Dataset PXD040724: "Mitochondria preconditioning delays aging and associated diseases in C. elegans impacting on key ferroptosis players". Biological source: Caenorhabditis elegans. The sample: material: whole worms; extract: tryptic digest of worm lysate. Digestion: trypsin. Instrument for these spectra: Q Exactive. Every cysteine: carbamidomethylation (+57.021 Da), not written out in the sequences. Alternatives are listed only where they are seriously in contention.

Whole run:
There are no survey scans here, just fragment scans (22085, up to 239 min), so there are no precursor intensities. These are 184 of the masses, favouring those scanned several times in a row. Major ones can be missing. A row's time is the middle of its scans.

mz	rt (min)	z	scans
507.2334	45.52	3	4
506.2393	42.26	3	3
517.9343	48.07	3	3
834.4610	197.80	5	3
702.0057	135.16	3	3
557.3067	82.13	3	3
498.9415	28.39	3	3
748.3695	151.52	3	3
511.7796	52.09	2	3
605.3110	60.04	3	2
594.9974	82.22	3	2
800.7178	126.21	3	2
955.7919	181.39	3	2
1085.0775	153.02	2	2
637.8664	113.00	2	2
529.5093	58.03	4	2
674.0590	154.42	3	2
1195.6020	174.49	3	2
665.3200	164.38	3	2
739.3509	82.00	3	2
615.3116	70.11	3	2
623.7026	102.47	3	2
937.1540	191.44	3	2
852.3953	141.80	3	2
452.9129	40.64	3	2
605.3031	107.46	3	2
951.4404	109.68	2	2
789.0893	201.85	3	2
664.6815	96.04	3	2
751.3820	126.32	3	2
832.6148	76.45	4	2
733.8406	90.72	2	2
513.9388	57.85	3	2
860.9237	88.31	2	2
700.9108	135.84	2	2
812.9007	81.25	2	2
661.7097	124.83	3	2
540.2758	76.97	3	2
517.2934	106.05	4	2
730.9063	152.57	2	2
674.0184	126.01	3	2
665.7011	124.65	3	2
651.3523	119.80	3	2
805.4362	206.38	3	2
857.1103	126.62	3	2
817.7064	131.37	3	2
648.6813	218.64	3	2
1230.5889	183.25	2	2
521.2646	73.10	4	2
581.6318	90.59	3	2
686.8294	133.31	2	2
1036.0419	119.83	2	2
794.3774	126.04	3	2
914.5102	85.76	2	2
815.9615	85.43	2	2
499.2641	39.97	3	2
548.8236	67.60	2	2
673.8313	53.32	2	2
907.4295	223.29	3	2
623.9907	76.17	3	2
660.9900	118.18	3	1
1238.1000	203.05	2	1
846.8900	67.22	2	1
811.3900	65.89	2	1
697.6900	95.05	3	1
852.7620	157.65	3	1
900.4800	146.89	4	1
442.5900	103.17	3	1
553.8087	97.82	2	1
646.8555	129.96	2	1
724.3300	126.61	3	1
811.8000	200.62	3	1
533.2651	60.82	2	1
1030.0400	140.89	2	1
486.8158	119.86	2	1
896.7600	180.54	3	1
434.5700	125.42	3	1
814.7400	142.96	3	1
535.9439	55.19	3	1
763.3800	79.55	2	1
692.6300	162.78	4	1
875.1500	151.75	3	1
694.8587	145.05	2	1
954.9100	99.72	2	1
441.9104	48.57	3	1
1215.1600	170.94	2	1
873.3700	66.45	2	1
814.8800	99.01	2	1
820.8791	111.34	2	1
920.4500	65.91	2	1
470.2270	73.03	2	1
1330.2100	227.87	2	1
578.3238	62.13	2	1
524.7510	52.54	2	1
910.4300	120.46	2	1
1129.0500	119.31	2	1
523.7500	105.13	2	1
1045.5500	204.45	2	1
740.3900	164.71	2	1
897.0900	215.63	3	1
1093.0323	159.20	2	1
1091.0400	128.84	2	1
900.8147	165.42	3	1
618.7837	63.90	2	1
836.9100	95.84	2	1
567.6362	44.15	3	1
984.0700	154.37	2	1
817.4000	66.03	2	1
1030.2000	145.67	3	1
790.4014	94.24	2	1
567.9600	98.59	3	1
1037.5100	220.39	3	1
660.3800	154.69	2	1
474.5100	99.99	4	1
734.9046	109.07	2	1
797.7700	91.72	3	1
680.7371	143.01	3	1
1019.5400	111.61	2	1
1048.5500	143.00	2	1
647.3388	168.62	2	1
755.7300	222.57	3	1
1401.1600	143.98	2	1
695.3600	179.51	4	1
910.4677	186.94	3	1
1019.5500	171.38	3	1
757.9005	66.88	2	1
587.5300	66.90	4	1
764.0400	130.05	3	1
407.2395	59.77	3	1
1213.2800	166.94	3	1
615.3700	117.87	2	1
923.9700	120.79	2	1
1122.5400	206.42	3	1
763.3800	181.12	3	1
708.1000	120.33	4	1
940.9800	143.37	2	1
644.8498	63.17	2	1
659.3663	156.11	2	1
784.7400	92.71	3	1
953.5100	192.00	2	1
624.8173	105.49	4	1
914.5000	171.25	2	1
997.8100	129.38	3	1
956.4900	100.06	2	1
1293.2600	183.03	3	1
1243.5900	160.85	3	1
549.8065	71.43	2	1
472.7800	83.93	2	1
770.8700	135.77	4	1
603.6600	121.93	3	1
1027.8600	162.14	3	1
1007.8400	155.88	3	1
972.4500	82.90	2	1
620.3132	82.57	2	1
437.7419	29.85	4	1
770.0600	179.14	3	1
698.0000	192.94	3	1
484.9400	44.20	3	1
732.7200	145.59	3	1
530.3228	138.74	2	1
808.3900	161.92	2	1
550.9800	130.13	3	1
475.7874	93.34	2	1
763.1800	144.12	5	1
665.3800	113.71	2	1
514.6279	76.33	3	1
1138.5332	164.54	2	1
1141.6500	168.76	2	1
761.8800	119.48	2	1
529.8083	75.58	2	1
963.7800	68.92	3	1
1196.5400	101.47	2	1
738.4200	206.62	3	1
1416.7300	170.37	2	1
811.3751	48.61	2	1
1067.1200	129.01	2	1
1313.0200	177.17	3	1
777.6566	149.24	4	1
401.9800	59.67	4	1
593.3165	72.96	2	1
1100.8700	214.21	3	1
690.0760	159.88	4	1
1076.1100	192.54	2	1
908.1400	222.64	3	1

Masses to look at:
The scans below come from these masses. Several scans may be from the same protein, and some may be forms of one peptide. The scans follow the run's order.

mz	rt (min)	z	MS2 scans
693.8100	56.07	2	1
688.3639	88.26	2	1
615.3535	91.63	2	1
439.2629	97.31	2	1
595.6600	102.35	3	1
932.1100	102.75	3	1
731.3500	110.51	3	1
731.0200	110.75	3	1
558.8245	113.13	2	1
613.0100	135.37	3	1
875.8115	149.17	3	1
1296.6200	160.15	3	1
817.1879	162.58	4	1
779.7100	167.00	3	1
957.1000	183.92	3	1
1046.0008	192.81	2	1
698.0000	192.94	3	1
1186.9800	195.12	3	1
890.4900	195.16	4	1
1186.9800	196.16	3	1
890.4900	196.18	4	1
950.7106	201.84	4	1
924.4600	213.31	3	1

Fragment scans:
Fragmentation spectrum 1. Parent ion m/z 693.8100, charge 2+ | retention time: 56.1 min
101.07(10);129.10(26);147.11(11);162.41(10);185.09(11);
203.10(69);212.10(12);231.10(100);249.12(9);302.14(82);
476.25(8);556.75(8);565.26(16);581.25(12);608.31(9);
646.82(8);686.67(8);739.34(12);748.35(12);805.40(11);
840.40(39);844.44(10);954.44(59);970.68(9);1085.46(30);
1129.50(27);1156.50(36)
Peaks accounted for:
mz,ion
147.11,y1
608.31,y5
739.34,y6
840.40,y7
954.44,y8
1085.46,y9
1156.50,y10
231.10,b2
302.14,b3
129.10,y1-H2O
203.10,a2
Sequence: TEAMNTMCSTLK
Certainty: 99%

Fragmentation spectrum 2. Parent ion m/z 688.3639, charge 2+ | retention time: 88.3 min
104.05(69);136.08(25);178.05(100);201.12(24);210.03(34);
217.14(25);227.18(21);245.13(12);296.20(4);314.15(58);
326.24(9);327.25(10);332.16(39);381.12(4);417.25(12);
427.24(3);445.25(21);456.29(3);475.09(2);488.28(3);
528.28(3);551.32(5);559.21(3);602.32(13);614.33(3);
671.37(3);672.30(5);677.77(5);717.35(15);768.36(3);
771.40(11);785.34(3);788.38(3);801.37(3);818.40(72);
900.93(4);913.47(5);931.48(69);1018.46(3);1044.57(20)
Peaks accounted for:
mz,ion
488.28,y4
602.32,y5
717.35,y6
818.40,y7
931.48,y8
1044.57,y9
201.12,b2
332.16,b3
445.25,b4
801.37,y7-NH3
913.47,y8-H2O
314.15,b3-H2O
427.24,b4-H2O
417.25,a4
217.14,internal-MI-CO
227.18,internal-IL
245.13,internal-MI
104.05,immonium M
Sequence: LSMILTDNNNIK
Certainty: 99%

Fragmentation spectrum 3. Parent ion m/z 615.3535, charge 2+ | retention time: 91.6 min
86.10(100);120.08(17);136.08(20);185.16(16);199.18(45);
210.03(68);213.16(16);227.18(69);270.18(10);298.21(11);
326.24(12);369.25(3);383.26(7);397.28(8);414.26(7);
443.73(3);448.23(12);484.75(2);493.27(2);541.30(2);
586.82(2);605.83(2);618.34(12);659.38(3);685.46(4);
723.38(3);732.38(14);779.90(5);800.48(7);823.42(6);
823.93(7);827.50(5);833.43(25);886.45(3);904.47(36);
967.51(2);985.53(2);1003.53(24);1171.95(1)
Peaks accounted for:
mz,ion
448.23,y4
618.34,y6
732.38,y7
833.43,y8
904.47,y9
1003.53,y10
227.18,b2
326.24,b3
397.28,b4
886.45,y9-H2O
443.73,y9-H2O++
985.53,y10-H2O
493.27,y10-H2O++
199.18,a2
185.16,internal-LV-CO
213.16,internal-LV
86.10,immonium L/I
Sequence: LLVATNGIAAMR
Certainty: 99%

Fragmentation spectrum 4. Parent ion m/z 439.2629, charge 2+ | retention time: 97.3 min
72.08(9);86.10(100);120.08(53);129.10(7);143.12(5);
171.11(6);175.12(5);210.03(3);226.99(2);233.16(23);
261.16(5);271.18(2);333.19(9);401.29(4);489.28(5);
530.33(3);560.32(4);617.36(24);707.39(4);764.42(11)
Peaks accounted for:
mz,ion
175.12,y1
401.29,y3
530.33,y4
617.36,y5
261.16,b2
271.18,y2-NH3
233.16,a2
86.10,immonium L/I
120.08,immonium F
Sequence: LFSELLR
Certainty: 99%

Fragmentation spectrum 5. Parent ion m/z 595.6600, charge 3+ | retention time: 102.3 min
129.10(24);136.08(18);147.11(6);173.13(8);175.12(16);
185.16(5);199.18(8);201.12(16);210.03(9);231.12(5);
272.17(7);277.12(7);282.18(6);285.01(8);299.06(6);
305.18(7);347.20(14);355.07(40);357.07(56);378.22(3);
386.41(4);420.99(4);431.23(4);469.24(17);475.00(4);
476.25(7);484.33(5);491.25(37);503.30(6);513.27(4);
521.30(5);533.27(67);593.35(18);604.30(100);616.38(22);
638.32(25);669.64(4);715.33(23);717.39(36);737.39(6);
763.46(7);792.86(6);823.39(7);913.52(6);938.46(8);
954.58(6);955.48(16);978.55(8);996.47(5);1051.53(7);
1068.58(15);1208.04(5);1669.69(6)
Peaks accounted for:
mz,ion
175.12,y1
347.20,y3
476.25,y4
533.27,y5
604.30,y6
717.39,y7
513.27,b5
955.48,b10
1068.58,b11
737.39,b7-NH3
938.46,b10-NH3
1051.53,b11-NH3
Sequence: IGVENLQGSGLIAGETAR
Certainty: 90%

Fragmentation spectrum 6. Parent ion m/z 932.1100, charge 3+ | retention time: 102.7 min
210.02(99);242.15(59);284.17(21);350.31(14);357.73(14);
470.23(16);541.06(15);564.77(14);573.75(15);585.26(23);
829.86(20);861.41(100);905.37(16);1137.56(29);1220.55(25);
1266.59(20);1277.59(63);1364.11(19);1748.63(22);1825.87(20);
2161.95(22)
Peaks accounted for:
mz,ion
284.17,y2
470.23,y4
585.26,y5
861.41,y7
1137.56,y9
1266.59,y10
1220.55,y20++
242.15,b2
Sequence: LQLENEDKPEQGFEYIYIDGEHK
Certainty: 90%

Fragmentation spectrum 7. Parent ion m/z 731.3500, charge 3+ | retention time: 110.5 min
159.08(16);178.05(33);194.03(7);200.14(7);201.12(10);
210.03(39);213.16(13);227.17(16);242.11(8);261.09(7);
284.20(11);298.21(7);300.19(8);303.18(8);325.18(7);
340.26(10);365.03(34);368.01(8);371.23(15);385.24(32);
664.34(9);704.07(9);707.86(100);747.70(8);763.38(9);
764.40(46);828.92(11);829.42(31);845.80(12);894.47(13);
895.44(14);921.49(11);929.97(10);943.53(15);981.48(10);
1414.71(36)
Peaks accounted for:
mz,ion
303.18,y2
943.53,y8
1414.71,y12
707.86,y12++
764.40,y13++
828.92,y14++
929.97,y16++
159.08,b2
325.18,internal-LPN
371.23,internal-LKE
829.42,y14++ M+1
Sequence: SASSAMELPNEMAQALKEQR picked at isotope +1
Certainty: 90%

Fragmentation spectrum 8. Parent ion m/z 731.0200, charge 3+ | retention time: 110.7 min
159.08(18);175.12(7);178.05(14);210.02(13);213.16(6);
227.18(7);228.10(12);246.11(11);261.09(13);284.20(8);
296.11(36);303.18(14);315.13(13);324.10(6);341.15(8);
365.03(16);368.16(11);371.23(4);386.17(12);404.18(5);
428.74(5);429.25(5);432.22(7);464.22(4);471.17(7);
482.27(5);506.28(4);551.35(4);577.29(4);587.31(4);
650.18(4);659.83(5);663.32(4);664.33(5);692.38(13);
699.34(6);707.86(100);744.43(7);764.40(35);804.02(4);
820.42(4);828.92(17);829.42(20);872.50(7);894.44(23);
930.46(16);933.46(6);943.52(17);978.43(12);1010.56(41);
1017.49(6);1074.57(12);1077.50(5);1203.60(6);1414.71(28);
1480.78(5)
Peaks accounted for:
mz,ion
175.12,y1
303.18,y2
432.22,y3
744.43,y6
872.50,y7
943.52,y8
1074.57,y9
1203.60,y10
1414.71,y12
707.86,y12++
764.40,y13++
828.92,y14++
894.44,y15++
159.08,b2
246.11,b3
404.18,b5
699.34,y12-NH3++
228.10,b3-H2O
315.13,b4-H2O
386.17,b5-H2O
261.09,internal-ME
371.23,internal-LKE
829.42,y14++ M+1
Sequence: SASSAMELPNEMAQALKEQR
Certainty: 99%

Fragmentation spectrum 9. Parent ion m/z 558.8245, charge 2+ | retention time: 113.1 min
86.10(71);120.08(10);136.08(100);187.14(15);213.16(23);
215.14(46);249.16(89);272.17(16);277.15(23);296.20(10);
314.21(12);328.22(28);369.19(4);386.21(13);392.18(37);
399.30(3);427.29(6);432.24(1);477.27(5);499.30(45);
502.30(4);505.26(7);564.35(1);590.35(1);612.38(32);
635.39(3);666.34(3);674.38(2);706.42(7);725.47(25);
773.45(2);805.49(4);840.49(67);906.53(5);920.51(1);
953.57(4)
Peaks accounted for:
mz,ion
272.17,y2
386.21,y3
499.30,y4
612.38,y5
725.47,y6
840.49,y7
953.57,y8
277.15,b2
392.18,b3
505.26,b4
369.19,y3-NH3
249.16,a2
477.27,a4
86.10,immonium L/I
136.08,immonium Y
Sequence: YLDLILNPR
Certainty: 99%

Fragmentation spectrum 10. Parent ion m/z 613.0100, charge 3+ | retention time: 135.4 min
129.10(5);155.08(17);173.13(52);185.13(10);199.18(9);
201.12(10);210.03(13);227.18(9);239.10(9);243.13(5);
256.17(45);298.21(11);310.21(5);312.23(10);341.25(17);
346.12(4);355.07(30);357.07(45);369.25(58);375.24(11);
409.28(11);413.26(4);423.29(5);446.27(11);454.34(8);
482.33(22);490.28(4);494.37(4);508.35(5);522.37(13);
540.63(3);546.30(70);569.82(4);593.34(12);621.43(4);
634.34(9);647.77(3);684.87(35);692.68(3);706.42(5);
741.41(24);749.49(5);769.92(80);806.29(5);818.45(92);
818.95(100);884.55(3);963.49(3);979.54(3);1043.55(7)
Peaks accounted for:
mz,ion
375.24,y3
446.27,y4
593.34,y5
706.42,y6
569.82,y9++
634.34,y10++
684.87,y11++
741.41,y12++
769.92,y13++
818.45,y14++
201.12,b2
173.13,a2
546.30,internal-RFEL
818.95,y14++ M+1
Sequence: SIPGLTERFELFAVTR picked at isotope +1
Certainty: 99%

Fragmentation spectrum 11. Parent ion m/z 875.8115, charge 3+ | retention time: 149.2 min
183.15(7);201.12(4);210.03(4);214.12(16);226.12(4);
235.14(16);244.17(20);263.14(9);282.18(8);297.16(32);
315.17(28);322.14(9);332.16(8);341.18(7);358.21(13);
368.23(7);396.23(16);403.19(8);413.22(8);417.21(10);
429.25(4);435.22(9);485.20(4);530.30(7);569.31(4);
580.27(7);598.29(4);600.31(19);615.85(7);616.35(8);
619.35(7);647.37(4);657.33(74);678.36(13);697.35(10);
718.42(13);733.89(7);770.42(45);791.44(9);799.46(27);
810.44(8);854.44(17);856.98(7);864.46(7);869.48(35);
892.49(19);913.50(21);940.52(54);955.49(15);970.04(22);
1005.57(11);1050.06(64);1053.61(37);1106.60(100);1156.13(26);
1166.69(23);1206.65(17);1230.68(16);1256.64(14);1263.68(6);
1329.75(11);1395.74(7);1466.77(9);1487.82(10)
Peaks accounted for:
mz,ion
678.36,y5
791.44,y6
396.23,y6++
892.49,y7
1005.57,y8
1230.68,y10
615.85,y10++
913.50,y15++
970.04,y16++
1050.06,y17++
1106.60,y18++
1156.13,y19++
1206.65,y20++
1263.68,y21++
214.12,b2
315.17,b3
1395.74,b12
297.16,b3-H2O
201.12,internal-TV
226.12,internal-PQ
616.35,y10++ M+1
Sequence: VNTVLCLNDRPLPQLTIFEQVR
Certainty: 99%
Probable second peptide in the scan: YVSAYLLAVLGGNANPK/2 at m/z 875.48, with y2 244.17, b2 263.14, y3 358.21, y4 429.25, y6 600.31, y7 657.33, b6 697.35, y8 770.42, b7 810.44, y9 869.48, y10 940.52, y11 1053.61, y12 1166.69, y13 1329.75, y15 1487.82

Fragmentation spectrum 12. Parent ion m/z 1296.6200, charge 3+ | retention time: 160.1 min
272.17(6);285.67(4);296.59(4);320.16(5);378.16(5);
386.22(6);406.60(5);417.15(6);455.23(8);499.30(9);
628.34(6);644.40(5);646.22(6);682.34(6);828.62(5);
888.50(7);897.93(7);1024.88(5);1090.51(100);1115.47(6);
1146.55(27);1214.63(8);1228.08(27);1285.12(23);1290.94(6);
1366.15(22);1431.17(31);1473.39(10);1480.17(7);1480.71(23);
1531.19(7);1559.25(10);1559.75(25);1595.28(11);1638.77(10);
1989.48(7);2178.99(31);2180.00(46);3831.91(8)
Peaks accounted for:
mz,ion
272.17,y2
386.22,y3
499.30,y4
628.34,y5
888.50,y7
1214.63,y9
1480.71,y11
897.93,y14++
2178.99,y18
1146.55,y19++
1228.08,y20++
1366.15,y22++
1559.25,y26++
320.16,b3
1559.75,y26++ M+1
2180.00,y18 M+1
Sequence: YVGYESAGTVEYLYLPASEGQEEHYYFLELNPR picked at isotope +1
Certainty: 55%
Also possible: YVGYESAGTVEYLYLPASEGQ(+0.98)EEHYYFLELNPR (prob. 35%)
Either deamidation, or the instrument picked a heavier isotope.

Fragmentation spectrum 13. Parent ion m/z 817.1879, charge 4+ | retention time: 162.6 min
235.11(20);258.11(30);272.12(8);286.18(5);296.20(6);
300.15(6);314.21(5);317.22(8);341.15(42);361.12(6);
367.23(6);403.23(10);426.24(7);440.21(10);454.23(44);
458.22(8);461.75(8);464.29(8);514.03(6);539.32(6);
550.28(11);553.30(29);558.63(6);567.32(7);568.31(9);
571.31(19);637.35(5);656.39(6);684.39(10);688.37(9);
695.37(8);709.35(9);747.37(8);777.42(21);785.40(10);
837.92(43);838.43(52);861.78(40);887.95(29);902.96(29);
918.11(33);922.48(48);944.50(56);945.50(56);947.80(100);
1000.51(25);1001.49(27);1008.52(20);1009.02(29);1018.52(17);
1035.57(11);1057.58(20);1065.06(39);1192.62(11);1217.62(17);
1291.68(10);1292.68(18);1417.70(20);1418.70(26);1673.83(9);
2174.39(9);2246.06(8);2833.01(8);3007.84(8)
Peaks accounted for:
mz,ion
317.22,y3
464.29,y4
688.37,y6
922.48,y8
461.75,y8++
1035.57,y9
1673.83,y14
558.63,y14+++
887.95,y15++
944.50,y16++
1008.52,y17++
1065.06,y18++
1291.68,y22++
258.11,b3
458.22,b5
571.31,b6
684.39,b7
440.21,b5-H2O
553.30,b6-H2O
656.39,a7
296.20,internal-LSL-H2O
300.15,internal-GEL
314.21,internal-LSL
341.15,internal-PNE
454.23,internal-IPNE
567.32,internal-PNEIL
695.37,internal-PNEILQ
1009.02,y17++ M+1
Sequence: AGELSLIPNEILQLTPCLHMLPHSHFGLK
Certainty: 99%

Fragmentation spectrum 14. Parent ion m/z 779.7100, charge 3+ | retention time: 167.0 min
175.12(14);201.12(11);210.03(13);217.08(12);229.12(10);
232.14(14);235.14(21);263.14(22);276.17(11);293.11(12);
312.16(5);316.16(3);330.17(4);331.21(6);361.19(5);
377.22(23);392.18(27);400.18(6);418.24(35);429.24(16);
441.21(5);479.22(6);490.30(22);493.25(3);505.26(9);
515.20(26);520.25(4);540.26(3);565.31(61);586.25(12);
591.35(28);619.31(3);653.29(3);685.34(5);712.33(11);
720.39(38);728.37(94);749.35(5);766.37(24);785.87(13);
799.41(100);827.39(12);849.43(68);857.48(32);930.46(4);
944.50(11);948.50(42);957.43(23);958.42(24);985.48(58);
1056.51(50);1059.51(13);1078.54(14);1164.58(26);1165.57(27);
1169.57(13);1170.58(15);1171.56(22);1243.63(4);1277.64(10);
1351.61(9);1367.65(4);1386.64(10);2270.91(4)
Peaks accounted for:
mz,ion
175.12,y1
232.14,y2
331.21,y3
418.24,y4
565.31,y5
728.37,y6
799.41,y7
985.48,y8
493.25,y8++
1056.51,y9
1171.56,y10
1386.64,y12
785.87,y14++
263.14,b2
392.18,b3
505.26,b4
619.31,b5
766.37,b6
1351.61,b12
520.25,y9-NH3++
749.35,b6-NH3
235.14,a2
293.11,internal-YE
400.18,internal-PSSQ
586.25,internal-PSSQDA
Sequence: VYEINFPSSQDAWAYFSVGR picked at isotope +1
Certainty: 99%

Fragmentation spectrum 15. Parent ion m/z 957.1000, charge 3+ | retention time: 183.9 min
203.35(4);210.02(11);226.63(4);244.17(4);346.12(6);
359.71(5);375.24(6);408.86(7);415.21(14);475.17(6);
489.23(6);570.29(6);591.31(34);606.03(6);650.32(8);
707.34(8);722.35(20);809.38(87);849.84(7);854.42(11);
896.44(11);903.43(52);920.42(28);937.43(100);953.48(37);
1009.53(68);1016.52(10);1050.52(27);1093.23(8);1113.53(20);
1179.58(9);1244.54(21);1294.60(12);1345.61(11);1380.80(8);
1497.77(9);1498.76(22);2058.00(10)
Peaks accounted for:
mz,ion
375.24,y3
591.31,y5
722.35,y6
809.38,y7
937.43,y8
1050.52,y9
1179.58,y10
1294.60,y11
570.29,b5
707.34,b6
854.42,b7
953.48,b8
1113.53,b9
1244.54,b10
1345.61,b11
920.42,y8-NH3
475.17,internal-TEDE
Sequence: NDNLIHFVCMTTEDEIQSMSESLR
Certainty: 99%

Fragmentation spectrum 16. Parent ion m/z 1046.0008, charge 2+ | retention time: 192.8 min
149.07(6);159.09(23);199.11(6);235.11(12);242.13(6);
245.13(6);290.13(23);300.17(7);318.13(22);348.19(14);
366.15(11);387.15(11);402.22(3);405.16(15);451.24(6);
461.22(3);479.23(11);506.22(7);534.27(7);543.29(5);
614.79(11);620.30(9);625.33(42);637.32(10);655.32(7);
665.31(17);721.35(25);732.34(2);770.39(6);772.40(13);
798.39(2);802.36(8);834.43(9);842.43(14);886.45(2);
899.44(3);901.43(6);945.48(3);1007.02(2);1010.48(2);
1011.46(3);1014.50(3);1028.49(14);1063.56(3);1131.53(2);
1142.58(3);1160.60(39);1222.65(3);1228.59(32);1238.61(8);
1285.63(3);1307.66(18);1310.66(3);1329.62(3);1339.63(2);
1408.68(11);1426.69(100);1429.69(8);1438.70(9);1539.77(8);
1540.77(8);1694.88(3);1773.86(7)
Peaks accounted for:
mz,ion
625.33,y5
772.40,y6
901.43,y7
1131.53,y9
1228.59,y10
614.79,y10++
1329.62,y11
1426.69,y12
1539.77,y13
770.39,y13++
1773.86,y15
318.13,b2
405.16,b3
665.31,b5
1408.68,y12-H2O
387.15,b3-H2O
290.13,a2
637.32,a5
199.11,internal-PT
235.11,internal-SF
245.13,internal-FP
348.19,internal-SFL
366.15,internal-MSF
479.23,internal-MSFL
159.09,immonium W
1540.77,y13 M+1
Sequence: WMSFLPTPTEEFPFFSK
Certainty: 99%

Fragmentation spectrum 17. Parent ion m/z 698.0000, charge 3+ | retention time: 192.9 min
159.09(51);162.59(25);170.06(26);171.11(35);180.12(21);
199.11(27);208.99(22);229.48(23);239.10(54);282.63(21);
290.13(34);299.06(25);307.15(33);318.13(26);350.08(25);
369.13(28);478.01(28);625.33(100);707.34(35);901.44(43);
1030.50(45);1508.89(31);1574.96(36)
Peaks accounted for:
mz,ion
625.33,y5
901.44,y7
1030.50,y8
318.13,b2
290.13,a2
159.09,immonium W
Sequence: WMSFLPTPTEEFPFFSK picked at isotope +1
Certainty: 90%

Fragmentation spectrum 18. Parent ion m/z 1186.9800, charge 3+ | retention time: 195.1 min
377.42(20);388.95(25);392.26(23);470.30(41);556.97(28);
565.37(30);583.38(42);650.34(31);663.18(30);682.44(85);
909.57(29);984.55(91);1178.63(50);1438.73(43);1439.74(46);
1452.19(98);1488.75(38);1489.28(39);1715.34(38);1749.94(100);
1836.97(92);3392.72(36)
Peaks accounted for:
mz,ion
984.55,y9
1178.63,y11
1749.94,y16
1836.97,y17
1438.73,y26++
470.30,b4
583.38,b5
682.44,b6
565.37,b5-H2O
Sequence: LLDKLVGEYLESTFISPTFLIGHPQIMSPLAK picked at isotope +1
Certainty: 60%
Also possible: anything else (prob. 40%)

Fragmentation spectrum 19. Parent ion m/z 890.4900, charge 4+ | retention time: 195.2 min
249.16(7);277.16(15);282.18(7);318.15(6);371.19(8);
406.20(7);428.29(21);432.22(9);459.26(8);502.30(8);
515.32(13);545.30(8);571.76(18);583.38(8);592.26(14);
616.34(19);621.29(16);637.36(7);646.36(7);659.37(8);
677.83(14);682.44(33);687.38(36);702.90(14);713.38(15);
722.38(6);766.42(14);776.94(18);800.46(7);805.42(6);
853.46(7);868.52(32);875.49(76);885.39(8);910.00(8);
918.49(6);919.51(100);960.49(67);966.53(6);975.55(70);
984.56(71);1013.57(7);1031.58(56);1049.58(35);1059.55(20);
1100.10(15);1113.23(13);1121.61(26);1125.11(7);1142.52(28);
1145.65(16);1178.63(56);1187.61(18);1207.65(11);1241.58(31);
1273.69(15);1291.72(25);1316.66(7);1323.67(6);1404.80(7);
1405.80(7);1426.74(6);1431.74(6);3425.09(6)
Peaks accounted for:
mz,ion
428.29,y4
515.32,y5
646.36,y6
984.56,y9
1121.61,y10
1178.63,y11
1291.72,y12
1404.80,y13
702.90,y13++
875.49,y16++
975.55,y18++
1207.65,y22++
805.42,y22+++
583.38,b5
682.44,b6
868.52,b8
1031.58,b9
1273.69,b11
637.36,b11++
249.16,y5-H2O++
966.53,y9-H2O
910.00,y17-H2O++
1013.57,b9-H2O
722.38,b13-H2O++
1125.11,b20-H2O++
277.16,internal-YL
282.18,internal-PLA
406.20,internal-EYL
459.26,internal-PTFL
1405.80,y13 M+1
Sequence: LLDKLVGEYLESTFISPTFLIGHPQIMSPLAK picked at isotope +1
Certainty: 99%

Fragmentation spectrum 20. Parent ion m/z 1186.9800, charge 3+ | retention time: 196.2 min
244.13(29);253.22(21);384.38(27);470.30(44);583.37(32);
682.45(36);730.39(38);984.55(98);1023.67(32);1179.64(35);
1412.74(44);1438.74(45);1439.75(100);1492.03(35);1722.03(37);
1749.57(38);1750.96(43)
Peaks accounted for:
mz,ion
984.55,y9
1438.74,y26++
470.30,b4
583.37,b5
682.45,b6
Sequence: LLDKLVGEYLESTFISPTFLIGHPQIMSPLAK picked at isotope +1
Certainty: 60%
Also possible: anything else (prob. 40%)

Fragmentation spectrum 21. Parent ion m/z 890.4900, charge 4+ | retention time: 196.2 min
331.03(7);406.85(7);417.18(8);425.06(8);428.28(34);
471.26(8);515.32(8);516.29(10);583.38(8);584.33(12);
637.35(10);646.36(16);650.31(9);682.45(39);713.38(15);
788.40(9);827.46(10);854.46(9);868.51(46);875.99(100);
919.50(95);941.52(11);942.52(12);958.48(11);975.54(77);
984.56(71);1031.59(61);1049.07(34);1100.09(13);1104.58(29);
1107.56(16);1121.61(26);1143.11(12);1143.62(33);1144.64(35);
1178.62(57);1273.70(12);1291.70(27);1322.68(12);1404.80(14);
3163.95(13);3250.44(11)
Peaks accounted for:
mz,ion
428.28,y4
515.32,y5
646.36,y6
984.56,y9
1121.61,y10
1178.62,y11
1291.70,y12
1404.80,y13
975.54,y18++
1049.07,y19++
1143.11,y21++
583.38,b5
682.45,b6
868.51,b8
1031.59,b9
516.29,b9++
1144.64,b10
1273.70,b11
637.35,b11++
1104.58,y10-NH3
1143.62,y21++ M+1
Sequence: LLDKLVGEYLESTFISPTFLIGHPQIMSPLAK picked at isotope +1
Certainty: 99%

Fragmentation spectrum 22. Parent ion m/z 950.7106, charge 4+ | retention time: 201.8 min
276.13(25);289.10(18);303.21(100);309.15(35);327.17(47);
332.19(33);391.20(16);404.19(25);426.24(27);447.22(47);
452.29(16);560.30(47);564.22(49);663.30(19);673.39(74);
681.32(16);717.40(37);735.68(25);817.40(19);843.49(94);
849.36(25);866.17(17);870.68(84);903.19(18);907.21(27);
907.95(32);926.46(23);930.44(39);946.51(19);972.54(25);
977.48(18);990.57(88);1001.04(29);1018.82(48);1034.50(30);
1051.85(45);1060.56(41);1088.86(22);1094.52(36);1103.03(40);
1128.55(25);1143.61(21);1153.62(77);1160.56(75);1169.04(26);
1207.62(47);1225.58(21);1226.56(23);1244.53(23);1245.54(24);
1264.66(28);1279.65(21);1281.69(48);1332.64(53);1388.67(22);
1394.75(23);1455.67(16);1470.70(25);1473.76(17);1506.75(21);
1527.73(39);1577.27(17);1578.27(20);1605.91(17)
Peaks accounted for:
mz,ion
303.21,y2
717.40,y5
946.51,y7
1060.56,y8
1207.62,y9
1506.75,y12
1034.50,y17++
1103.03,y18++
735.68,y18+++
1388.67,y23++
1094.52,y18-NH3++
Sequence: SSFPTQVNYLVDLMHDADFINNAFNTQWLDKR
Certainty: 90%

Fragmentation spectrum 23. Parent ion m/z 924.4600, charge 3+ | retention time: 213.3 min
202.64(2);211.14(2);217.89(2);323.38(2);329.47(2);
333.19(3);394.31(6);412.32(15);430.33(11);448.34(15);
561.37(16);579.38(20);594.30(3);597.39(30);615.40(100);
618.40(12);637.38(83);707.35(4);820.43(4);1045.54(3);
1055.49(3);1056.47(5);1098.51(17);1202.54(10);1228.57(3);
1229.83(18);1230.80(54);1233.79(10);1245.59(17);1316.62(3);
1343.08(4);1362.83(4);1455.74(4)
Peaks accounted for:
mz,ion
333.19,y2
594.30,y4
1055.49,y9
1202.54,y10
707.35,b6
820.43,b7
1098.51,b9
1245.59,b10
1455.74,b12
1228.57,b10-NH3
Sequence: RVNSSYIYDFPIIFGMAAMNFWK picked at isotope +1
Certainty: 90%

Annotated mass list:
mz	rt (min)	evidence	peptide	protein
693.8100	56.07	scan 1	TEAMNTMCSTLK	pod-2
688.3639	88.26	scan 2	LSMILTDNNNIK	kars-1
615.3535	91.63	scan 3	LLVATNGIAAMR	pod-2
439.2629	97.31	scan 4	LFSELLR	pod-2
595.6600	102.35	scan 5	IGVENLQGSGLIAGETAR	pod-2
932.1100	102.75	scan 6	LQLENEDKPEQGFEYIYIDGEHK	pod-2
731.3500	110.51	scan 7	SASSAMELPNEMAQALKEQR picked at isotope +1	pod-2
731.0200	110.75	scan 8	SASSAMELPNEMAQALKEQR	pod-2
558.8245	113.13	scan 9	YLDLILNPR	kars-1
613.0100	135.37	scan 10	SIPGLTERFELFAVTR picked at isotope +1	kars-1
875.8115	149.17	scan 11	VNTVLCLNDRPLPQLTIFEQVR	pod-2
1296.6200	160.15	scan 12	YVGYESAGTVEYLYLPASEGQEEHYYFLELNPR picked at isotope +1 (uncertain)	pod-2
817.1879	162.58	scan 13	AGELSLIPNEILQLTPCLHMLPHSHFGLK	kars-1
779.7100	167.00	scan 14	VYEINFPSSQDAWAYFSVGR picked at isotope +1	pod-2
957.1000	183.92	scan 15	NDNLIHFVCMTTEDEIQSMSESLR	pod-2
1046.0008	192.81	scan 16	WMSFLPTPTEEFPFFSK	pod-2
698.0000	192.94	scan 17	WMSFLPTPTEEFPFFSK picked at isotope +1	pod-2
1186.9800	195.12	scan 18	LLDKLVGEYLESTFISPTFLIGHPQIMSPLAK picked at isotope +1 (uncertain)	kars-1, if the peptide is right
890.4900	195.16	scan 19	LLDKLVGEYLESTFISPTFLIGHPQIMSPLAK picked at isotope +1	kars-1
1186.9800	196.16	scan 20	LLDKLVGEYLESTFISPTFLIGHPQIMSPLAK picked at isotope +1 (uncertain)	kars-1, if the peptide is right
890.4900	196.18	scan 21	LLDKLVGEYLESTFISPTFLIGHPQIMSPLAK picked at isotope +1	kars-1
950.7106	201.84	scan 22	SSFPTQVNYLVDLMHDADFINNAFNTQWLDKR	pod-2
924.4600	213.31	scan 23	RVNSSYIYDFPIIFGMAAMNFWK picked at isotope +1	pod-2

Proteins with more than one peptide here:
- Scans 1, 3, 4, 5, 6, 7, 8, 11, 12, 14, 15, 16, 17, 22 and 23: 13 peptides of Acetyl-CoA carboxylase (pod-2, H2L0M0). These scans cover residues 162-173, 188-211, 457-489, 571-590, 613-624, 630-661, 1240-1261, 1448-1490, 1606-1628, 1658-1675, 1764-1780 and 2069-2075 of its 2165 residues.
- Scans 2, 9, 10, 13, 19 and 21: 5 peptides of Lysine--tRNA ligase (kars-1, Q22099). These scans cover residues 172-200, 210-218, 423-454, 458-473 and 534-545 of its 572 residues. Scans 18 and 20 may belong here too.